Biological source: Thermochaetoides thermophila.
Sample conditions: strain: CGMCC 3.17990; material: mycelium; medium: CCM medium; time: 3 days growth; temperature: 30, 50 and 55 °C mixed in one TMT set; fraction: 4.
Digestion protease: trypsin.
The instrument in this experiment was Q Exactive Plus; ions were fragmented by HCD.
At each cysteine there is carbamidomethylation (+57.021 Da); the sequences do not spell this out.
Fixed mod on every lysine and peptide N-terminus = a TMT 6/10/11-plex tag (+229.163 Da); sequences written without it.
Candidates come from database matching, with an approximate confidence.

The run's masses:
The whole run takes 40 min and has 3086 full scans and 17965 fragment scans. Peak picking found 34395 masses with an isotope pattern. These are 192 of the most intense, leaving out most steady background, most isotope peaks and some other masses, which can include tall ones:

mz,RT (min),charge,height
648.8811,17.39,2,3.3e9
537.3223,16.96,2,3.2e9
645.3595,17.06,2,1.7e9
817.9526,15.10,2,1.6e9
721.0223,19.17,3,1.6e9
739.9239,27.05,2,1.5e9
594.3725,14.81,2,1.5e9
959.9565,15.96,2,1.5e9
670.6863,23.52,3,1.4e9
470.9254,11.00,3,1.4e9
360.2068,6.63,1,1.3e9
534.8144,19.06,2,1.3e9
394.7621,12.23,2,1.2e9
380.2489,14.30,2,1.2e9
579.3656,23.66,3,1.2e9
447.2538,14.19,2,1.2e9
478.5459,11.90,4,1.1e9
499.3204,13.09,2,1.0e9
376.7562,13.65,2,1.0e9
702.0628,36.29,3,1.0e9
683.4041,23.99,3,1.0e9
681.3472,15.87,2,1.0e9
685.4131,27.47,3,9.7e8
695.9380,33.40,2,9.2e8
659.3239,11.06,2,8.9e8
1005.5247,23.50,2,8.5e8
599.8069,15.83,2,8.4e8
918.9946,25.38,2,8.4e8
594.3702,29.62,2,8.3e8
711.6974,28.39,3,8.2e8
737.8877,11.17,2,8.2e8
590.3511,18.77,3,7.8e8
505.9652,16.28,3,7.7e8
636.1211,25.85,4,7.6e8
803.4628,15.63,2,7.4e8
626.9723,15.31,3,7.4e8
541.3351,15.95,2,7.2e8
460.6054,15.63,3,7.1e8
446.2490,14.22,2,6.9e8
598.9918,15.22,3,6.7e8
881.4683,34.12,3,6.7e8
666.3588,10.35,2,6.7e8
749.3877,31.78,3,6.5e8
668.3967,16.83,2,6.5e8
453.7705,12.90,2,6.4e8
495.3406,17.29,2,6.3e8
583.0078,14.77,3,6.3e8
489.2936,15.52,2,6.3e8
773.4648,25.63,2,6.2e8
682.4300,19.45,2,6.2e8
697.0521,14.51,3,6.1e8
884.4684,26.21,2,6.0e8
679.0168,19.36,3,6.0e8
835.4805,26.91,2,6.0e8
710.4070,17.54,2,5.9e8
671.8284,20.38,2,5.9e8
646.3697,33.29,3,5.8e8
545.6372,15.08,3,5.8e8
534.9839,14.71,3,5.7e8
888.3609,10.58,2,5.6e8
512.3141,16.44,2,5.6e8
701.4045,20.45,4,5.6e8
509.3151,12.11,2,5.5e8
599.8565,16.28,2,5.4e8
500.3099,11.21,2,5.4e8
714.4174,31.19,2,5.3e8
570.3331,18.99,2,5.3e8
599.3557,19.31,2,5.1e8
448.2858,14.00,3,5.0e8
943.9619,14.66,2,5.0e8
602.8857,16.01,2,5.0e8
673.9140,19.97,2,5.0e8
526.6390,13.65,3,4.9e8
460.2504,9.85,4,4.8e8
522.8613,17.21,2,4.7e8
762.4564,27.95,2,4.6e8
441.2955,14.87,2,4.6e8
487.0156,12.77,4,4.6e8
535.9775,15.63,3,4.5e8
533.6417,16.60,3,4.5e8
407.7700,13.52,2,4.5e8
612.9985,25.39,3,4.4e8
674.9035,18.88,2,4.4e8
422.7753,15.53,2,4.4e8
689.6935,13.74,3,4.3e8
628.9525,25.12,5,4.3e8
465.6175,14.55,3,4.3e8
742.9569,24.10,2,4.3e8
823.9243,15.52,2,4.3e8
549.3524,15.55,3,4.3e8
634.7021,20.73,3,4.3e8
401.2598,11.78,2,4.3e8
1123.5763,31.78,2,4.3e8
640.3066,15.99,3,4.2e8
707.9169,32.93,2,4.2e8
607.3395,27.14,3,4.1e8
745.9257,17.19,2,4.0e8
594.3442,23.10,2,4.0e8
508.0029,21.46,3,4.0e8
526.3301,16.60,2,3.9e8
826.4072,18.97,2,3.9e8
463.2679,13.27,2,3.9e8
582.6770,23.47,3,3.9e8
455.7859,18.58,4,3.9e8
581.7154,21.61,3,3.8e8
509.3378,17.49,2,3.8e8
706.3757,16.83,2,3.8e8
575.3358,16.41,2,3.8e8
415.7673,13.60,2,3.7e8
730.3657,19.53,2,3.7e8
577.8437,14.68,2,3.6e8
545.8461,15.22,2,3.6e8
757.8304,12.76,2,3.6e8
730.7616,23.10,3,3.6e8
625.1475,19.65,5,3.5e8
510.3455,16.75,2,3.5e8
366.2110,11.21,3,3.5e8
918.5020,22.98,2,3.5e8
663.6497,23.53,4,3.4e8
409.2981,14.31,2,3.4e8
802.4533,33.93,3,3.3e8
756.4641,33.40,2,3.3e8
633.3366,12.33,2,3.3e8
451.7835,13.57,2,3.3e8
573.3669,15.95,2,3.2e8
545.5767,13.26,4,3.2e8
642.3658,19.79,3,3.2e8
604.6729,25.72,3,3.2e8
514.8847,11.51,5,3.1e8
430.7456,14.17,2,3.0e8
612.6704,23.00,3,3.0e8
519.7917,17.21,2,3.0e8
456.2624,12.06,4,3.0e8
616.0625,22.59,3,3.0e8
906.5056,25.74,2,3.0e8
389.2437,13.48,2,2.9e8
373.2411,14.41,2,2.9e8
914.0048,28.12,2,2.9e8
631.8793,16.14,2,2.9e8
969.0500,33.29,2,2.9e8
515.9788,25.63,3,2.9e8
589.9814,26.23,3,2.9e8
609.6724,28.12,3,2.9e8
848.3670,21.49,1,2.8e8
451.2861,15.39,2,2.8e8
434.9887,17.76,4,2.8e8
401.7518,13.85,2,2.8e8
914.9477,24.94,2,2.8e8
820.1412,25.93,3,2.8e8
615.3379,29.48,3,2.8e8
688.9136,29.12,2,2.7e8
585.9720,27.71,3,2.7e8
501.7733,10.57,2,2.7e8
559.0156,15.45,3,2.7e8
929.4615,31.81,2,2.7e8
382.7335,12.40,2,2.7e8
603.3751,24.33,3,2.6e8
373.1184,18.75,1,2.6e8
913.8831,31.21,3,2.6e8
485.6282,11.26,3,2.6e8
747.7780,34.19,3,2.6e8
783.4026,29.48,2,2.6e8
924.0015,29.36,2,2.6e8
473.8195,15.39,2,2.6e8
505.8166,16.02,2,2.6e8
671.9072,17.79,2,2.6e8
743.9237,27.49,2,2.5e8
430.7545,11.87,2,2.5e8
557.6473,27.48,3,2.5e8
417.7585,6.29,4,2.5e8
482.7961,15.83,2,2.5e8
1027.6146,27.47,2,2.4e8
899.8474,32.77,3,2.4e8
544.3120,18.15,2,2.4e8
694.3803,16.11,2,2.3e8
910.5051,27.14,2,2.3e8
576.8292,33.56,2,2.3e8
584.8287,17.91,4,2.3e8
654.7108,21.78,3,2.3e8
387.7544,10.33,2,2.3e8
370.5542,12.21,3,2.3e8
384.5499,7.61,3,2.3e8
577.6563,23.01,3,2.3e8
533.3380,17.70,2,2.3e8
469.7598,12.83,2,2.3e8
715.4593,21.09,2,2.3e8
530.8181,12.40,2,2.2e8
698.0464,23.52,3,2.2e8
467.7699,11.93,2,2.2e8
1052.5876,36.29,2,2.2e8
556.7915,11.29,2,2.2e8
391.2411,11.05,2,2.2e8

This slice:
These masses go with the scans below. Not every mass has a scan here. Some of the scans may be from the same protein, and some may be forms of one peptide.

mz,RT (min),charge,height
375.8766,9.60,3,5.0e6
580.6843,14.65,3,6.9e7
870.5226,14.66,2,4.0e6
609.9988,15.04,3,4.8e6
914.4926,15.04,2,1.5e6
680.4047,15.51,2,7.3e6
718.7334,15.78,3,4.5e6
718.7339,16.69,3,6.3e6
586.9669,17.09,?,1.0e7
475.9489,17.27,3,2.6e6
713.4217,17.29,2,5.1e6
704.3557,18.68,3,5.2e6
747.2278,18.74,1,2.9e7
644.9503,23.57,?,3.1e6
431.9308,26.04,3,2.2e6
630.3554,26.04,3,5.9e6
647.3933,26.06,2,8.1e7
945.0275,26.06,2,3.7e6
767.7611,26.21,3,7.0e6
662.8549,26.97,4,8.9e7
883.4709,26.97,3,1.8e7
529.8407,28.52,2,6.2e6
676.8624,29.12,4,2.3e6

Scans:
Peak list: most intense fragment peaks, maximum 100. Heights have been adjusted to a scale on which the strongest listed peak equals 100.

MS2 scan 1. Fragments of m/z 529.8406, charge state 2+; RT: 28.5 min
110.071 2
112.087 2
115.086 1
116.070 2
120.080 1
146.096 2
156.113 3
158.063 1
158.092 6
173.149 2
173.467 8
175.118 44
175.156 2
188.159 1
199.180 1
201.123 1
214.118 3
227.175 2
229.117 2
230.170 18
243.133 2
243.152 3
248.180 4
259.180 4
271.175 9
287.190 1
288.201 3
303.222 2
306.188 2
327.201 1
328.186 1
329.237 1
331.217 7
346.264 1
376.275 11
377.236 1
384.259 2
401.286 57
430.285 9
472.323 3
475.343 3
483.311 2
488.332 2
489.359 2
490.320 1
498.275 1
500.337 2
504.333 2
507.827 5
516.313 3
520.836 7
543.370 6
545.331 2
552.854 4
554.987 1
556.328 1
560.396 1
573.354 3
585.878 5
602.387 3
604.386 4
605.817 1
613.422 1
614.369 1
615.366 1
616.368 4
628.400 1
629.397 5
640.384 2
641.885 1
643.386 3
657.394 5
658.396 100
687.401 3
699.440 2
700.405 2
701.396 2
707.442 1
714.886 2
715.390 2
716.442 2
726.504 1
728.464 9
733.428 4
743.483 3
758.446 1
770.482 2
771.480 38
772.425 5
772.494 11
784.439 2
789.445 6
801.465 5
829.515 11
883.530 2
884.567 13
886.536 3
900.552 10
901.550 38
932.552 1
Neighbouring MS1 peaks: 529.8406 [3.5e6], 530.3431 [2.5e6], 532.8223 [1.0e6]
Identified fragments:
imm(R-NH3)	112.087
y1-NH3	158.092
y1	175.118
IL-CO internal	199.180
LD-CO internal	201.123
IL internal	227.175
LD internal	229.117
whole tag	230.170
y2-NH3	271.175
y2	288.201
a1	303.222
VLD internal	328.186
b1	331.217
y3-NH3	384.259
y3	401.286
b2	430.285
y4	516.313
prec-H2O^2+	520.836
b3	543.370
y5	629.397
b4-H2O	640.384
b4	658.396
y6	728.464
a5	743.483
b5	771.480
b6	884.567
Sequence: TVLDILR
ID confidence: almost certain

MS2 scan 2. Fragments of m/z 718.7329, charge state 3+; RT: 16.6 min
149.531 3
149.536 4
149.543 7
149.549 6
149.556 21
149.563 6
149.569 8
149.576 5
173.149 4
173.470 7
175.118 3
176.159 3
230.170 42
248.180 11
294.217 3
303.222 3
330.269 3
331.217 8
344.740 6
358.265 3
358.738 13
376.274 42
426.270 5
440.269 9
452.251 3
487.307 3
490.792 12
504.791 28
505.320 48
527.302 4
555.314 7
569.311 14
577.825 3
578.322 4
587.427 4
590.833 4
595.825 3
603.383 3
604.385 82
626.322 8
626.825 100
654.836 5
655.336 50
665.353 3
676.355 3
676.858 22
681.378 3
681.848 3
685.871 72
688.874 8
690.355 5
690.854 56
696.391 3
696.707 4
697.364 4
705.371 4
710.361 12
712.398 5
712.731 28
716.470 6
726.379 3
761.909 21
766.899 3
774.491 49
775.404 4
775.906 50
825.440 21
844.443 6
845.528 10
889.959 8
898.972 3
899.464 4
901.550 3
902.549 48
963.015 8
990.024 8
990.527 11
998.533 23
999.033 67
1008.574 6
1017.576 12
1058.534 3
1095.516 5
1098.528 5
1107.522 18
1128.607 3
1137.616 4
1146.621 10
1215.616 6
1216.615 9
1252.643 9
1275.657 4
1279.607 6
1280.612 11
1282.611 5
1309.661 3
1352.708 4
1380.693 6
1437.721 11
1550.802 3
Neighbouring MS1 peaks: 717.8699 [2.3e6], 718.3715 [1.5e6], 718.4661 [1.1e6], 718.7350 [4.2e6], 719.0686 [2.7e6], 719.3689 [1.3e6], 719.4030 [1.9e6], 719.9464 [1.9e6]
Identified fragments:
whole tag	230.170
b1^2+	294.217
y1-H2O	358.265
b2^2+	358.738
y1	376.274
b3^2+	440.269
y2-H2O	487.307
b4^2+	504.791
y2	505.320
b5^2+	569.311
b1	587.427
y3	604.385
b6^2+	626.825
b7^2+	655.336
b8-H2O^2+	681.848
b8^2+	690.854
b9-H2O^2+	710.361
prec-H2O^3+	712.731
b2	716.470
b10-H2O^2+	766.899
y5	774.491
b10^2+	775.906
b11^2+	825.440
y6	845.528
b12^2+	889.959
y7	902.549
b4	1008.574
y8	1017.576
y9-H2O	1128.607
b5	1137.616
y9	1146.621
b6	1252.643
y10	1275.657
b7	1309.661
a8	1352.708
b8	1380.693
b9	1437.721
b10	1550.802
Sequence: KEYEEN(+0.98)GAGIVEK
ID confidence: almost certain

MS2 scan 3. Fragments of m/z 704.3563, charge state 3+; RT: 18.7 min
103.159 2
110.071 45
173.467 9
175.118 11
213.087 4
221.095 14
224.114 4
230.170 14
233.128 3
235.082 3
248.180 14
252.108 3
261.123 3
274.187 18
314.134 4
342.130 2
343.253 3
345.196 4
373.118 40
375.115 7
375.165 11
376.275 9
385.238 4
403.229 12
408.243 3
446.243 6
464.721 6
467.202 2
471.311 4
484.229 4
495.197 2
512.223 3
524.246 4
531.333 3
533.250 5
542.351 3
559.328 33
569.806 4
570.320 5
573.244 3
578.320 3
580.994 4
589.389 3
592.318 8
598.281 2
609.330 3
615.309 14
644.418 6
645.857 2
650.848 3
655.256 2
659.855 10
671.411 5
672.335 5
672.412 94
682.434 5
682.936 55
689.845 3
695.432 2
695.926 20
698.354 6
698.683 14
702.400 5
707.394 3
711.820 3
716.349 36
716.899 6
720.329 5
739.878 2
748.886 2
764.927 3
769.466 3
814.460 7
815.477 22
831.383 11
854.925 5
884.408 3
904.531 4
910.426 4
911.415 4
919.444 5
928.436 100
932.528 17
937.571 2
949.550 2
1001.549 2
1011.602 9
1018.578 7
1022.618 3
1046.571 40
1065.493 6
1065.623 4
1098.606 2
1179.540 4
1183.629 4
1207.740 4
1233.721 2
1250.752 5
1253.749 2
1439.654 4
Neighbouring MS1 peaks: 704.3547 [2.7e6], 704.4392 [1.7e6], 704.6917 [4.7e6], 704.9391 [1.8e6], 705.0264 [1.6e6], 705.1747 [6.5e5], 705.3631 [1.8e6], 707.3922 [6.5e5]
Identified fragments:
imm(H)	110.071
y1	175.118
PD internal	213.087
NH-CO internal	224.114
whole tag	230.170
PY-CO internal	233.128
NH internal	252.108
PY internal	261.123
y2	274.187
PDT internal	314.134
PDE internal	342.130
b1	345.196
PYN internal	375.165
y3	403.229
b2	446.243
y8^2+	464.721
PYNH internal	512.223
y9-H2O^2+	524.246
a3	531.333
y9^2+	533.250
b3	559.328
b8^2+	592.318
y5-NH3	598.281
y5	615.309
a4	644.418
PDTPDE internal	655.256
b4	672.412
b10-NH3^2+	689.845
b10^2+	698.354
prec-NH3^3+	698.683
y12-NH3^2+	711.820
y6	716.349
y12^2+	720.329
b11-H2O^2+	739.878
b11^2+	748.886
b5	769.466
y7	831.383
b13^2+	854.925
a6	904.531
y8-H2O	910.426
y8-NH3	911.415
b14^2+	919.444
y8	928.436
b6	932.528
a7	1018.578
b7	1046.571
y9	1065.493
y10	1179.540
b8	1183.629
y12	1439.654
Sequence: DTLLPYNHPDTPDEVR
ID confidence: almost certain

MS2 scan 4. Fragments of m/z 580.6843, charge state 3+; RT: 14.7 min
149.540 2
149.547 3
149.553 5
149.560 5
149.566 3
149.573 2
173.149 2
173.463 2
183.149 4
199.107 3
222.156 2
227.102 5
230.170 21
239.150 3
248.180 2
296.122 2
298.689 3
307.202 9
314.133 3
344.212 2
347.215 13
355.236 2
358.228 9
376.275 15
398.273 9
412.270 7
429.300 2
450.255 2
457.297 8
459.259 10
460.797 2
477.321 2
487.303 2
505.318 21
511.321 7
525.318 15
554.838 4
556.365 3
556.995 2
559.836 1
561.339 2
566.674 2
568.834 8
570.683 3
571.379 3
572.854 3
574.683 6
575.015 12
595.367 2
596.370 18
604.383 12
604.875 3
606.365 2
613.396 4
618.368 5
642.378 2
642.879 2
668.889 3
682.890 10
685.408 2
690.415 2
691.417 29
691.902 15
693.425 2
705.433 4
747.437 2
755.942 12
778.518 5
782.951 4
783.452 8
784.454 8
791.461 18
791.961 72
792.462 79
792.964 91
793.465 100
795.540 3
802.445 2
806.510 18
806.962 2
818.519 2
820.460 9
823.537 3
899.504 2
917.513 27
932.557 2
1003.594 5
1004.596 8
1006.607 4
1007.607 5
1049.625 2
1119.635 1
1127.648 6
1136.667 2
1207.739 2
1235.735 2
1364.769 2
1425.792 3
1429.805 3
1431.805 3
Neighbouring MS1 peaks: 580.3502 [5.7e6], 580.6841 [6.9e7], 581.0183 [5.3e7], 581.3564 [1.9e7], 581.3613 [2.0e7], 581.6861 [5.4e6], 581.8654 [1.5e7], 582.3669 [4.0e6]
Identified fragments:
whole tag	230.170
PES-H2O internal	296.122
b3-NH3^2+	298.689
b3^2+	307.202
PES internal	314.133
b4-NH3^2+	347.215
b1	358.228
y1	376.275
b5^2+	412.270
a2	429.300
y6-H2O^2+	450.255
b2	457.297
y6^2+	459.259
b6^2+	460.797
y2-H2O	487.303
y2	505.318
b7^2+	525.318
b8^2+	568.834
prec-H2O^3+	574.683
prec-H2O^3+ isotope	575.015
b3-NH3	596.370
y3	604.383
b3	613.396
b9^2+	618.368
y9^2+	642.378
y9^2+ isotope	642.879
b10^2+	682.890
y4	691.417
b4-NH3	693.425
a5	795.540
y5-H2O	802.445
b5-NH3	806.510
y5	820.460
b5	823.537
y6-H2O	899.504
y6	917.513
b7	1049.625
b8-NH3	1119.635
y8	1127.648
b8	1136.667
a9	1207.739
b9	1235.735
b10	1364.769
Sequence: QVRPLPESVEK
ID confidence: almost certain

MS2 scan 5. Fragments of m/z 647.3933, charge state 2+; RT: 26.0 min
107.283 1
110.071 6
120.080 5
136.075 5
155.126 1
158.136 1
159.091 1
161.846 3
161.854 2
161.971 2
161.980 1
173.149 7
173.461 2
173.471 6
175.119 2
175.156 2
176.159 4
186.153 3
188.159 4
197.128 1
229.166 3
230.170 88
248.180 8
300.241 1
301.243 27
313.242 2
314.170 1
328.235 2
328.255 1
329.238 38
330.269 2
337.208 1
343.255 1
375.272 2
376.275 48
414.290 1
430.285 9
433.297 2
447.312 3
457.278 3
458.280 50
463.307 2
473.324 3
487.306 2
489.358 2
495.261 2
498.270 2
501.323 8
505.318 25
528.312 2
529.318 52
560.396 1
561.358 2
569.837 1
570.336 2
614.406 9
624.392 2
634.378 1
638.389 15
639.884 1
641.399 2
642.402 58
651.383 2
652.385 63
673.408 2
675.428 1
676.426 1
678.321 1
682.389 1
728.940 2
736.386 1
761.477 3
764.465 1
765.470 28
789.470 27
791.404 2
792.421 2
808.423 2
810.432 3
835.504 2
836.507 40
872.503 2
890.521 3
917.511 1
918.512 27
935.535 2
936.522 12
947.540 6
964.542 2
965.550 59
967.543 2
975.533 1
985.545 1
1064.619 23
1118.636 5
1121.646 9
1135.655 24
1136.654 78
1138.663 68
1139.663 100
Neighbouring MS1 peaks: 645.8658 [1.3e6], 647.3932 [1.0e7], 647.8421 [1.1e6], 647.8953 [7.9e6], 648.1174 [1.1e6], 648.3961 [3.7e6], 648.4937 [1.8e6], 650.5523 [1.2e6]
Identified fragments:
imm(F)	120.080
whole tag	230.170
a1	301.243
EAI internal	314.170
b1	329.238
y1	376.275
a2	430.285
b2	458.280
y2-H2O	487.306
a3	501.323
y2	505.318
b3	529.318
a4	614.406
b4-H2O	624.392
y3-H2O	634.378
prec-H2O^2+	638.389
b4	642.402
y3	652.385
a5	761.477
y4	765.470
b5	789.470
y5	836.507
a6	890.521
b6	918.512
y6-H2O	947.540
y6	965.550
Sequence: VEAIFEK
ID confidence: almost certain

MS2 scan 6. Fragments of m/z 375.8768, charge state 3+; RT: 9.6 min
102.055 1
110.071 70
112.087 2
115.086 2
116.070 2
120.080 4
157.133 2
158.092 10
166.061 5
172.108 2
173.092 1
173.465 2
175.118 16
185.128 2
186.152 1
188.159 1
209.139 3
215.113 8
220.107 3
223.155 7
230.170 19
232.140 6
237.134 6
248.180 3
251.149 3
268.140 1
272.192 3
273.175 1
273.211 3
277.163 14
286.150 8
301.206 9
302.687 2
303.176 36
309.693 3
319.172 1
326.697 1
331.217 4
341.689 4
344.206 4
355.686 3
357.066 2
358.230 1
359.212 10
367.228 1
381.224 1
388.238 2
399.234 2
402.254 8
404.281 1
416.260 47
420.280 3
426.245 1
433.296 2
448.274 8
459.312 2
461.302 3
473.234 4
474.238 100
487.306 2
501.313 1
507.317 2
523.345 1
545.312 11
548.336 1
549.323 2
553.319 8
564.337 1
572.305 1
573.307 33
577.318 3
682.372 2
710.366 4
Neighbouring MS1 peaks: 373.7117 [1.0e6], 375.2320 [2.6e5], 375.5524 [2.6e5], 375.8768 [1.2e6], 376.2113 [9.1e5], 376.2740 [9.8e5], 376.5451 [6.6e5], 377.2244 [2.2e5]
Identified fragments:
imm(E)	102.055
imm(H)	110.071
imm(R-NH3)	112.087
IA-CO internal	157.133
y1-NH3	158.092
y1	175.118
IA internal	185.128
VH-CO internal	209.139
y2-NH3	215.113
HI-CO internal	223.155
whole tag	230.170
y2	232.140
VH internal	237.134
HI internal	251.149
y5^2+	277.163
y3-NH3	286.150
y3	303.176
y6^2+	326.697
a1	331.217
b4^2+	355.686
b1	359.212
y4-NH3	399.234
y4	416.260
b2	474.238
a3	545.312
y5	553.319
b3	573.307
a4	682.372
b4	710.366
Sequence: EDVHIAGR
ID confidence: almost certain

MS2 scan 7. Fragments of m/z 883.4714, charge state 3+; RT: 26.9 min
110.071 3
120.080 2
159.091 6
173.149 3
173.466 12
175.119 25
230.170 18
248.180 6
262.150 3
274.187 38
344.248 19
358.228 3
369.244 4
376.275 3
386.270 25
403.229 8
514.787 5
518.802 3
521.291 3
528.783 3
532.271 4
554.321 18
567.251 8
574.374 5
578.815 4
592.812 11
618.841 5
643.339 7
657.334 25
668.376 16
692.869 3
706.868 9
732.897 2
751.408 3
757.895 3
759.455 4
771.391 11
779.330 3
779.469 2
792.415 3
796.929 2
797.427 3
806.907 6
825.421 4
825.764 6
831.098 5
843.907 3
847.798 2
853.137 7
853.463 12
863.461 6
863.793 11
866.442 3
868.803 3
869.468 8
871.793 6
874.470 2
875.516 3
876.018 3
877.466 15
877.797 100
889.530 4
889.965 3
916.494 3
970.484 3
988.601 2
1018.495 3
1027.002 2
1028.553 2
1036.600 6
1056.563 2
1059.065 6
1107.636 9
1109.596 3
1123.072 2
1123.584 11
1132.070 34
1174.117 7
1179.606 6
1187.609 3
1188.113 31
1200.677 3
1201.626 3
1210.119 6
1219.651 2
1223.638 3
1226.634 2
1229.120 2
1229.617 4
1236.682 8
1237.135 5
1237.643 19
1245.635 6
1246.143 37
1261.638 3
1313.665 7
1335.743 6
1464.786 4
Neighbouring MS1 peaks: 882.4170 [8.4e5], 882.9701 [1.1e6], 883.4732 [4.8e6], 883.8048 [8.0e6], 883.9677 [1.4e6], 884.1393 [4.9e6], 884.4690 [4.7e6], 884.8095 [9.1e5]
Identified fragments:
imm(F)	120.080
imm(W)	159.091
y1	175.119
whole tag	230.170
y2	274.187
b1	386.270
y3	403.229
y6^2+	518.802
b6^2+	528.783
y4	532.271
y7^2+	554.321
b7^2+	592.812
y8^2+	618.841
b8^2+	657.334
y9^2+	668.376
b9^2+	706.868
y10^2+	732.897
b10^2+	771.391
y11^2+	796.929
y11^2+ isotope	797.427
b11^2+	806.907
prec-H2O^3+	877.466
prec-NH3^3+	877.797
y5	889.530
y12^2+	889.965
y14-NH3^2+	1018.495
y14^2+	1027.002
y6	1036.600
b6	1056.563
b13^2+	1059.065
y7	1107.636
y16-H2O^2+	1123.072
b14^2+	1123.584
y16^2+	1132.070
b15-NH3^2+	1179.606
b15^2+	1188.113
y8-NH3	1219.651
y8	1236.682
b16^2+	1237.643
b8	1313.665
y9	1335.743
y10	1464.786
Sequence: RPLNCWQEVEAFKEEVR
ID confidence: almost certain

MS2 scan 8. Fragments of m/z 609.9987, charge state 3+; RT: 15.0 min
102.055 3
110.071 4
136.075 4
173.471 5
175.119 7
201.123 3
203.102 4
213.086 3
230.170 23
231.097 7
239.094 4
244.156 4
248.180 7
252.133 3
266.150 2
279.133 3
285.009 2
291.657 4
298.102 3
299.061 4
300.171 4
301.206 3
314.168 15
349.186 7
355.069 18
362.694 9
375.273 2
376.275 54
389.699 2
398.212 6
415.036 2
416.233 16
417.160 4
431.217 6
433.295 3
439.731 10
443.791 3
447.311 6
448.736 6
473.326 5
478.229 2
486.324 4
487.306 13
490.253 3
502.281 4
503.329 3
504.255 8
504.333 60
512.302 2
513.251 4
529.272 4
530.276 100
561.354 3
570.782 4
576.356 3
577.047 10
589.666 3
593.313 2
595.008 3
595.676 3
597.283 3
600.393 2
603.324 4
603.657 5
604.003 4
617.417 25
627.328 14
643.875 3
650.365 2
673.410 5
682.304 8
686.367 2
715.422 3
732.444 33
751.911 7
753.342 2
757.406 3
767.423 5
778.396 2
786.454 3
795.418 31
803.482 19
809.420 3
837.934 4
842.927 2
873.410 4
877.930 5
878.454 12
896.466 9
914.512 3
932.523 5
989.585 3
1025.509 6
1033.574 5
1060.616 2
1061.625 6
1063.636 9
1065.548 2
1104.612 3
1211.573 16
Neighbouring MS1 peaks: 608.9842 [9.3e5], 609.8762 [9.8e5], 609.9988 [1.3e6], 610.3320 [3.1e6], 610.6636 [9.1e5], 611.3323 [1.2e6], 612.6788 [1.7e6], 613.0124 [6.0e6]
Identified fragments:
imm(E)	102.055
TE-CO internal	203.102
TE-H2O internal	213.086
whole tag	230.170
TE internal	231.097
y2-NH3^2+	244.156
PPA internal	266.150
b1	301.206
y1	376.275
b2	416.233
TEAD internal	417.160
y2-H2O	486.324
y2-NH3	487.306
a3	502.281
y2	504.333
b3-NH3	513.251
b3	530.276
y3-NH3	600.393
y3	617.417
b4	627.328
y4-NH3	715.422
y4	732.444
a6	767.423
b6-NH3	778.396
y5-NH3	786.454
b6	795.418
y5	803.482
b7-H2O	878.454
b7	896.466
y6-H2O	914.512
y6	932.523
b8	1025.509
y7	1033.574
y8	1104.612
b10	1211.573
Sequence: ADNPPATEADLQK
ID confidence: almost certain

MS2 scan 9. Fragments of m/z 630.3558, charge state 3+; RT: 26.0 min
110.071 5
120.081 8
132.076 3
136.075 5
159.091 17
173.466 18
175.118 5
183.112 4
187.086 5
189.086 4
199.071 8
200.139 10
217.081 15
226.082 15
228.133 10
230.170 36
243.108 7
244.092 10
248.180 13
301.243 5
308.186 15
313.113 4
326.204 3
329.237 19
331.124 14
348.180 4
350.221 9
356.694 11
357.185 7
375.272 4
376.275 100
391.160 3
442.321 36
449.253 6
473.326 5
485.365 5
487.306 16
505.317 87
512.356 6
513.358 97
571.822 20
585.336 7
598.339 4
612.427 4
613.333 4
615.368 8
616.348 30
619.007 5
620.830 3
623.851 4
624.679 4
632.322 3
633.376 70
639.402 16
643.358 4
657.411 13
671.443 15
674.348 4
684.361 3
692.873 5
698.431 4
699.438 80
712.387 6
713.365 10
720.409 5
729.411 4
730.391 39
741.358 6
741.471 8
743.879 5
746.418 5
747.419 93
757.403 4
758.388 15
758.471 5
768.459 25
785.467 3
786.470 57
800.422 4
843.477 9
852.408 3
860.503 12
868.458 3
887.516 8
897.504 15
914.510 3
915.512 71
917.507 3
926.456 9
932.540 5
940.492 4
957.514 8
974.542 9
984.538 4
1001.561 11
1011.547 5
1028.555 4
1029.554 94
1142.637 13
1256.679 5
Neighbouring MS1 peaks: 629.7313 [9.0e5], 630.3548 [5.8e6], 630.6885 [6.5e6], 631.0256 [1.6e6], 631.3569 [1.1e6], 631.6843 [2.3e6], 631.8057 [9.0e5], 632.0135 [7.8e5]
Identified fragments:
imm(W)	159.091
SE-CO internal	189.086
SE-H2O internal	199.071
NL-CO internal	200.139
SE internal	217.081
EN-H2O internal	226.082
NL internal	228.133
whole tag	230.170
NQ internal	243.108
EN internal	244.092
a1	301.243
y3-H2O^2+	308.186
SEN-H2O internal	313.113
b1	329.237
SEN internal	331.124
y1	376.275
b2	442.321
a3	485.365
y2-H2O	487.306
y2	505.317
b3	513.358
y3-H2O	615.368
y3-NH3	616.348
prec-NH3^3+	624.679
y3	633.376
a4	671.443
b4	699.438
y4-H2O	729.411
y4-NH3	730.391
y4	747.419
a5	758.471
b5-H2O	768.459
b5	786.470
y5-NH3	843.477
y5	860.503
a6	887.516
b6-H2O	897.504
b6	915.512
y6-NH3	957.514
y6	974.542
a7	1001.561
b7-H2O	1011.547
b7	1029.554
b8	1142.637
b9	1256.679
Sequence: VIAWSENLNQEK
ID confidence: almost certain
Probably co-isolated: GLLVEPQPEDPLEAR, 3+, precursor 631.35. Ions: y1 175.118, y5 585.336, b4 612.427, b5 741.471, y8 926.456

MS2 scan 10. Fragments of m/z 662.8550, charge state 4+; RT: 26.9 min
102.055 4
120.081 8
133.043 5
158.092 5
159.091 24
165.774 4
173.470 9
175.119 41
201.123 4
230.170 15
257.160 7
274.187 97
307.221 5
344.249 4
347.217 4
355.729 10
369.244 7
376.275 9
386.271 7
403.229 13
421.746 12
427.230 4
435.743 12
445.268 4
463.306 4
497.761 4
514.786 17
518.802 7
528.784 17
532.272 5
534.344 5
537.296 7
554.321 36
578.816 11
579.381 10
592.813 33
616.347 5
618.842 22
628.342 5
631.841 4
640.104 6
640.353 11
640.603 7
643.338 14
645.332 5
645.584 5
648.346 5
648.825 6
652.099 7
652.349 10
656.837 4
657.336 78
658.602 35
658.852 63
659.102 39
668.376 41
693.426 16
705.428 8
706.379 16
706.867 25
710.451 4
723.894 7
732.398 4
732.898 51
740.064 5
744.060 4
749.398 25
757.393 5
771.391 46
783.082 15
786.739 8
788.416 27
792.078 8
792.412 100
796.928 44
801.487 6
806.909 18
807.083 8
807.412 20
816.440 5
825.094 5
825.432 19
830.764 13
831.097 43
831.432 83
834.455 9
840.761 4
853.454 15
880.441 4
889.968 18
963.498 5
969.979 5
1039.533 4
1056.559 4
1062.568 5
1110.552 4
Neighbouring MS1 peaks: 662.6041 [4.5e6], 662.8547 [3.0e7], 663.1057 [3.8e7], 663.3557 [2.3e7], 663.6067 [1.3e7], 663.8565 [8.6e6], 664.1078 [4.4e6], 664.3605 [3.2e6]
The same neutral mass as scan 7, at another charge and at about the same time. Shared peaks include that scan's y4, y6^2+, y7^2+, y8^2+, y9^2+, y10^2+, y11^2+ and y12^2+.
Identified fragments:
imm(E)	102.055
imm(F)	120.081
imm(C(cam))	133.043
y1-NH3	158.092
imm(W)	159.091
y1	175.119
whole tag	230.170
y2-NH3	257.160
y2	274.187
b4-NH3^2+	347.217
b4^2+	355.729
b1	386.271
y3	403.229
b5-NH3^2+	427.230
b5^2+	435.743
y5^2+	445.268
y6^2+	518.802
b6^2+	528.784
y4	532.272
y7^2+	554.321
b3-NH3	579.381
b7^2+	592.813
KEE internal	616.347
y8^2+	618.842
b8-NH3^2+	648.825
b8^2+	657.336
prec-NH3^4+	658.602
prec-NH3^4+ isotope	658.852
prec-NH3^4+ 2nd isotope	659.102
y9^2+	668.376
b4-NH3	693.426
b13^3+	706.379
b9^2+	706.867
b4	710.451
y10-H2O^2+	723.894
y10^2+	732.898
b14^3+	749.398
b10^2+	771.391
y11-NH3^2+	788.416
b15^3+	792.412
y11^2+	796.928
b11^2+	806.909
b11^2+ isotope	807.412
b16^3+	825.432
b5-NH3	853.454
b12^2+	880.441
y12^2+	889.968
y13^2+	969.979
b6-NH3	1039.533
b6	1056.559
Sequence: RPLNCWQEVEAFKEEVR
ID confidence: almost certain

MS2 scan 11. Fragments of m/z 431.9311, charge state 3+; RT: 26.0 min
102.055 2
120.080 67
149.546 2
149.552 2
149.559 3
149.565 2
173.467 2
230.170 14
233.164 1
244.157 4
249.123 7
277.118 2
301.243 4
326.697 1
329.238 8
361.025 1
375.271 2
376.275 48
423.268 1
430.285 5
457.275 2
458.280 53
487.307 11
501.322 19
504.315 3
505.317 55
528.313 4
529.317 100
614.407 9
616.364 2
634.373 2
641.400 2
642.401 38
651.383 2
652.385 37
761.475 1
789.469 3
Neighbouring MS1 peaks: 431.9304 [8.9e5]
Same neutral mass as scan 5, at another charge and at about the same time. Shared peaks include scan 5's b1, b2, b3, b4, b5, y1, y2 and y3.
Identified fragments:
imm(E)	102.055
imm(F)	120.080
whole tag	230.170
y2-H2O^2+	244.157
FE-CO internal	249.123
FE internal	277.118
a1	301.243
y3^2+	326.697
b1	329.238
y1	376.275
a2	430.285
b2	458.280
y2-H2O	487.307
a3	501.322
y2	505.317
b3	529.317
a4	614.407
y3-H2O	634.373
b4	642.401
y3	652.385
a5	761.475
b5	789.469
Sequence: VEAIFEK
ID confidence: almost certain

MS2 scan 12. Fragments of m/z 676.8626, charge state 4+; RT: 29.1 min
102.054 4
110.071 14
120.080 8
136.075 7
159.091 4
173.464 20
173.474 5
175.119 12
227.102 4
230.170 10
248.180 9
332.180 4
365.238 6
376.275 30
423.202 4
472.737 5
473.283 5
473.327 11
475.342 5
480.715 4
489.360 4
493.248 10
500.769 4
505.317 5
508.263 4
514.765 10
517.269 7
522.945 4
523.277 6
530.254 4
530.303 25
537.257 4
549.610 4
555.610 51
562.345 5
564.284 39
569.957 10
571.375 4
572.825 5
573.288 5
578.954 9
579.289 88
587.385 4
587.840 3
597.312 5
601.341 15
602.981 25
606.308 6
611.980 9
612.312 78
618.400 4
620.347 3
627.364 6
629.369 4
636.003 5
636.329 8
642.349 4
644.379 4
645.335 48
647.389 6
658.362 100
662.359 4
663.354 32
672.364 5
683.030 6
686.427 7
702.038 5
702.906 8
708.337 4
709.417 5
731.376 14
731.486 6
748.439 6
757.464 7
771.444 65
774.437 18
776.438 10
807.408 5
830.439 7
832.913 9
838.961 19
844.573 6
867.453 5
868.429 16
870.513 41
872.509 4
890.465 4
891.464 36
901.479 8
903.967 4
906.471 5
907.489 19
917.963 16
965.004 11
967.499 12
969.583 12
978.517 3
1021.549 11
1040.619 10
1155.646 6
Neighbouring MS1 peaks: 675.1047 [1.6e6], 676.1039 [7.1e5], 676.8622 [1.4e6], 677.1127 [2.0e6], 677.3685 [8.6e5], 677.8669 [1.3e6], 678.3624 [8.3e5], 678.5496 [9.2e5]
Identified fragments: no ion series assigned
Sequence: not identified

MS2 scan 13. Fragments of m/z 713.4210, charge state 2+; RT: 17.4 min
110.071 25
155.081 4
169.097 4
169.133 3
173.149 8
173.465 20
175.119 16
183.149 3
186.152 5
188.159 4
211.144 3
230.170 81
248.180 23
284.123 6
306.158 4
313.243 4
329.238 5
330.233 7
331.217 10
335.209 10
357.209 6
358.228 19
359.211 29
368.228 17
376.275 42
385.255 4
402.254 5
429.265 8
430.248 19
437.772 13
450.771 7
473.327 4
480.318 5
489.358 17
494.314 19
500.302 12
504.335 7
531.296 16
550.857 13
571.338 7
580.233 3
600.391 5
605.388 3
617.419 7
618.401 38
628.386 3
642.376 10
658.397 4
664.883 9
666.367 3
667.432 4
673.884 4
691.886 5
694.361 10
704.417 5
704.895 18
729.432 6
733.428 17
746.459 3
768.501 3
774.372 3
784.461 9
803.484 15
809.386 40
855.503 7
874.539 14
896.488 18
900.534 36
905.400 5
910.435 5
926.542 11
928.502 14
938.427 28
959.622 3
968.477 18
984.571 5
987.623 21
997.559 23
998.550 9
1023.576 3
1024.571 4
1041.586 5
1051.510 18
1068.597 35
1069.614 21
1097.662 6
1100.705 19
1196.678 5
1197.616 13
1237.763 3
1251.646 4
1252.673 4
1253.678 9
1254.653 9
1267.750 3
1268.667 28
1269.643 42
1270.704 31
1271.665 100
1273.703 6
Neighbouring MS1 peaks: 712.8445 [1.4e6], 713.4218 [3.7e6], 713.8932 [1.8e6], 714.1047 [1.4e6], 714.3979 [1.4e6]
Identified fragments:
y1	175.119
whole tag	230.170
a1	330.233
b1	358.228
y3-NH3	368.228
y3	385.255
b2	429.265
b3	500.302
b4	571.338
b5	642.376
prec-H2O^2+	704.417
y9	855.503
y10	926.542
b9	928.502
b10-H2O	1023.576
b10-H2O isotope	1024.571
b10	1041.586
Sequence: QAAAAAAGSLPIR
ID confidence: highly likely

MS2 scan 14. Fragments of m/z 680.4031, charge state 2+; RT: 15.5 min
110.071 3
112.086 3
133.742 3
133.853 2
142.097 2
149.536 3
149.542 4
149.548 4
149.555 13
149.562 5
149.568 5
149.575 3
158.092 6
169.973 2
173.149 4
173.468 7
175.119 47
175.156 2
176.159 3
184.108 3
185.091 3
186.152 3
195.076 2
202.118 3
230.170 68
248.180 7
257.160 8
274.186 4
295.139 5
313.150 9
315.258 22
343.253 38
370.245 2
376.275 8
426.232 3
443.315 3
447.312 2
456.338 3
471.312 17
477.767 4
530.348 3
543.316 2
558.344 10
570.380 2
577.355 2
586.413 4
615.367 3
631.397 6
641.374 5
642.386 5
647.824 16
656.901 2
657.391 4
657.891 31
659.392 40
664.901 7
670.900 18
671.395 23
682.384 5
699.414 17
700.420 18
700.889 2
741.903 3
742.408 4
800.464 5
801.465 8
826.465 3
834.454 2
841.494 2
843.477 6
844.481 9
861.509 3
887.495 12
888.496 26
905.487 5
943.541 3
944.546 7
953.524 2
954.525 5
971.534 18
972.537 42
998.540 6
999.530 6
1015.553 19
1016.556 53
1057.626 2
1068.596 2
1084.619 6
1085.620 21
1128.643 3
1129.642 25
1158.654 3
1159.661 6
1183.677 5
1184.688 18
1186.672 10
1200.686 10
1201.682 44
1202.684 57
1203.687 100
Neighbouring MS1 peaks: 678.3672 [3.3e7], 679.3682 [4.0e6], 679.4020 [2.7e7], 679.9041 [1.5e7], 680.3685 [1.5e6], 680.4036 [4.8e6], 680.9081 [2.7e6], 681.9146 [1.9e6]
Identified fragments:
imm(R-NH3)	112.086
y1-NH3	158.092
y1	175.119
whole tag	230.170
y2-NH3	257.160
y2	274.186
PSQ-H2O internal	295.139
PSQ internal	313.150
a1	315.258
b1	343.253
y3-NH3	370.245
PSQI internal	426.232
a2	443.315
b2	471.312
a3	530.348
b3	558.344
a4	631.397
b4	659.392
y6-NH3	682.384
y6	699.414
y6 isotope	700.420
y7	800.464
y7 isotope	801.465
b6	843.477
b6 isotope	844.481
y8	887.495
y8 isotope	888.496
a7	943.541
a7 isotope	944.546
b7-H2O	953.524
b7-H2O isotope	954.525
b7	971.534
b7 isotope	972.537
y9	1015.553
y9 isotope	1016.556
b8	1084.619
b8 isotope	1085.620
b9	1183.677
b9 isotope	1184.688
Sequence: LQSTPSQIVR at M+2
ID confidence: almost certain

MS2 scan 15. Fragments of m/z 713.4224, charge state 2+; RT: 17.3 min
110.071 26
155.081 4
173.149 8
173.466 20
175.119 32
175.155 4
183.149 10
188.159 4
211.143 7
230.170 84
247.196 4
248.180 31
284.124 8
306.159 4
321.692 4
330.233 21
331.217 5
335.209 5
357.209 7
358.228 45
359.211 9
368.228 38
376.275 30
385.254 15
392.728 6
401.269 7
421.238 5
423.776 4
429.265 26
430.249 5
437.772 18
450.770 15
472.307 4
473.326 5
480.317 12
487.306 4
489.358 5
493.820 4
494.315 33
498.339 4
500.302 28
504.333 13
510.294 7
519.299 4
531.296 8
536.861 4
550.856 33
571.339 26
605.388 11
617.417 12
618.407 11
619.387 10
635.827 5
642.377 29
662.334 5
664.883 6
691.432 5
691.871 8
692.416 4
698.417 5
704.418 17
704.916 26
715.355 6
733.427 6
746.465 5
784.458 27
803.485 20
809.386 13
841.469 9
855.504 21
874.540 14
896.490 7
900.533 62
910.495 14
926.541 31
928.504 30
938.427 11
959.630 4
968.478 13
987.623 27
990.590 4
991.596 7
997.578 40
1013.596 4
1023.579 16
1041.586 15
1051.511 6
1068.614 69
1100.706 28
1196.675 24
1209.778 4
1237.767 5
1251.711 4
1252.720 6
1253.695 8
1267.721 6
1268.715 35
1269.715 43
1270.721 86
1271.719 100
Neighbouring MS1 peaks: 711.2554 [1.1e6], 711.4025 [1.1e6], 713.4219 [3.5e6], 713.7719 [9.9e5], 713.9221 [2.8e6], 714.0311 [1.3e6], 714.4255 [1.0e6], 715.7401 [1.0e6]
The same precursor as scan 13 and at about the same time. The peaks in common include scan 13's b4, b5, b9, b10, y1, y3, y9 and y10.
Identified fragments:
y1	175.119
whole tag	230.170
a1	330.233
b1	358.228
y3-NH3	368.228
y3	385.254
a2	401.269
b2	429.265
a3	472.307
y4	498.339
b3	500.302
b4	571.339
b5	642.377
prec-H2O^2+	704.418
prec-H2O^2+ isotope	704.916
b8	841.469
y9	855.504
b9-H2O	910.495
y10	926.541
b9	928.504
y11	997.578
a10	1013.596
b10-H2O	1023.579
b10	1041.586
y12	1068.614
Sequence: QAAAAAAGSLPIR
ID confidence: almost certain

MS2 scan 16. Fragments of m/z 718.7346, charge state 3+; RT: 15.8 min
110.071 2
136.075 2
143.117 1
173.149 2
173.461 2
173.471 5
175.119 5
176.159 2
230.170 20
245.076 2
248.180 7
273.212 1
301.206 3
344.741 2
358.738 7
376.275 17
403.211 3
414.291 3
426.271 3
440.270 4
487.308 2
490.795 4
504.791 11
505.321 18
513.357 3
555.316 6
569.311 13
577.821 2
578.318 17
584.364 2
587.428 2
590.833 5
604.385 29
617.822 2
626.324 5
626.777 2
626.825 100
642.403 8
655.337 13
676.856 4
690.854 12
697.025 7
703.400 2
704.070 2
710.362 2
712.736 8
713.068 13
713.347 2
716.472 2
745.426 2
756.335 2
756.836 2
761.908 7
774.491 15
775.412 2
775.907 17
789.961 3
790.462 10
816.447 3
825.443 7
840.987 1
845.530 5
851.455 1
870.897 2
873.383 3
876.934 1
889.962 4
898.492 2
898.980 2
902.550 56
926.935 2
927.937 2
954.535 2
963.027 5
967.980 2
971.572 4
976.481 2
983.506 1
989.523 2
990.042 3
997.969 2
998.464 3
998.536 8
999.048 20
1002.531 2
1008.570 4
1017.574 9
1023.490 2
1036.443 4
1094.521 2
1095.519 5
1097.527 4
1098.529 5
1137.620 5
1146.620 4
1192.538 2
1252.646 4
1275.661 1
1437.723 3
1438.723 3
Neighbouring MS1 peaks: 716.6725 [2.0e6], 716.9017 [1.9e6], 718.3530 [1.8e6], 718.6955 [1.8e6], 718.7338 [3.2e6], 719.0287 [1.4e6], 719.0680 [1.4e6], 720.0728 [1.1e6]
The same precursor as scan 2. Recurring here: scan 2's y2, y3, y5, y6, y7, y8, y9 and y10.
Identified fragments:
imm(Y)	136.075
whole tag	230.170
EN(+0.98) internal	245.076
b2^2+	358.738
y1	376.275
b3^2+	440.270
y2-H2O	487.308
b4^2+	504.791
y2	505.321
b5^2+	569.311
b1	587.428
y3	604.385
b6-H2O^2+	617.822
b6^2+	626.825
b7^2+	655.337
b8^2+	690.854
b9-H2O^2+	710.362
prec-H2O^3+	712.736
prec-H2O^3+ isotope	713.068
b2	716.472
y5	774.491
b10^2+	775.907
b11^2+	825.443
y6	845.530
b12^2+	889.962
y7	902.550
b4	1008.570
y8	1017.574
b5	1137.620
y9	1146.620
b6	1252.646
y10	1275.661
b9	1437.723
y11	1438.723
Sequence: KEYEEN(+0.98)GAGIVEK
ID confidence: almost certain

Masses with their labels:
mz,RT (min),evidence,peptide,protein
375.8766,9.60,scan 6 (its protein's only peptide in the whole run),EDVHIAGR,Flavoprotein domain-containing protein (G0SE52) (rests on one peptide)
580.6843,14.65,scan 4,QVRPLPESVEK,MICOS complex subunit mic19 (G0S140)
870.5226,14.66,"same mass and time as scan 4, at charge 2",QVRPLPESVEK,MICOS complex subunit mic19 (G0S140)
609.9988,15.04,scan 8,ADNPPATEADLQK,TIF32
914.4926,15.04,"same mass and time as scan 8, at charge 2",ADNPPATEADLQK,TIF32
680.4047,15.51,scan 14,LQSTPSQIVR at M+2,TIF32
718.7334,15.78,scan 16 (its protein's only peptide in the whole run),KEYEEN(+0.98)GAGIVEK,Actin-related protein 4 (G0SBW4) (rests on one peptide)
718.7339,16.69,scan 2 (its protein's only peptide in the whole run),KEYEEN(+0.98)GAGIVEK,Actin-related protein 4 (G0SBW4) (rests on one peptide)
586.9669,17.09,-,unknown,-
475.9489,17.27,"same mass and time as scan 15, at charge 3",QAAAAAAGSLPIR,TIF32
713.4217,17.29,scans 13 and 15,QAAAAAAGSLPIR,TIF32
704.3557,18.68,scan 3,DTLLPYNHPDTPDEVR,D-isomer specific 2-hydroxyacid dehydrogenase NAD-binding domain-containing protein (G0SHZ2)
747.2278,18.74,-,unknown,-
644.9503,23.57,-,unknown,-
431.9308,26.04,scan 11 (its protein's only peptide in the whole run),VEAIFEK,"Sterol-4-alpha-carboxylate 3-dehydrogenase ERG26, decarboxylating (G0S0C5) (rests on one peptide)"
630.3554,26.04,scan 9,VIAWSENLNQEK,D-isomer specific 2-hydroxyacid dehydrogenase NAD-binding domain-containing protein (G0SHZ2)
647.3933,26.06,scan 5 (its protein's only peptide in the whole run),VEAIFEK,"Sterol-4-alpha-carboxylate 3-dehydrogenase ERG26, decarboxylating (G0S0C5) (rests on one peptide)"
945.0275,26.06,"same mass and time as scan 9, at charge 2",VIAWSENLNQEK,D-isomer specific 2-hydroxyacid dehydrogenase NAD-binding domain-containing protein (G0SHZ2)
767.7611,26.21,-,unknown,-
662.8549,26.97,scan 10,RPLNCWQEVEAFKEEVR,MICOS complex subunit mic19 (G0S140)
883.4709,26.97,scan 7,RPLNCWQEVEAFKEEVR,MICOS complex subunit mic19 (G0S140)
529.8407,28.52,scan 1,TVLDILR,TIF32
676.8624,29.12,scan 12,unknown,-

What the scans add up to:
- Scans 1, 8, 13, 14 and 15: 4 peptides of Eukaryotic translation initiation factor 3 subunit A (TIF32, G0SHB1, Chaetomium thermophilum). These scans cover residues 166-172, 325-337, 544-553 and 900-912 of its 1086 residues.
- Scans 3 and 9: 2 peptides of D-isomer specific 2-hydroxyacid dehydrogenase NAD-binding domain-containing protein (CTHT_0073900, G0SHZ2, Chaetomium thermophilum). These scans cover residues 35-50 and 189-200 of its 1107 residues.
- Scans 4, 7 and 10: 2 peptides of MICOS complex subunit mic19 (CTHT_0012250, G0S140, Chaetomium thermophilum). These scans cover residues 114-124 and 139-155 of its 167 residues.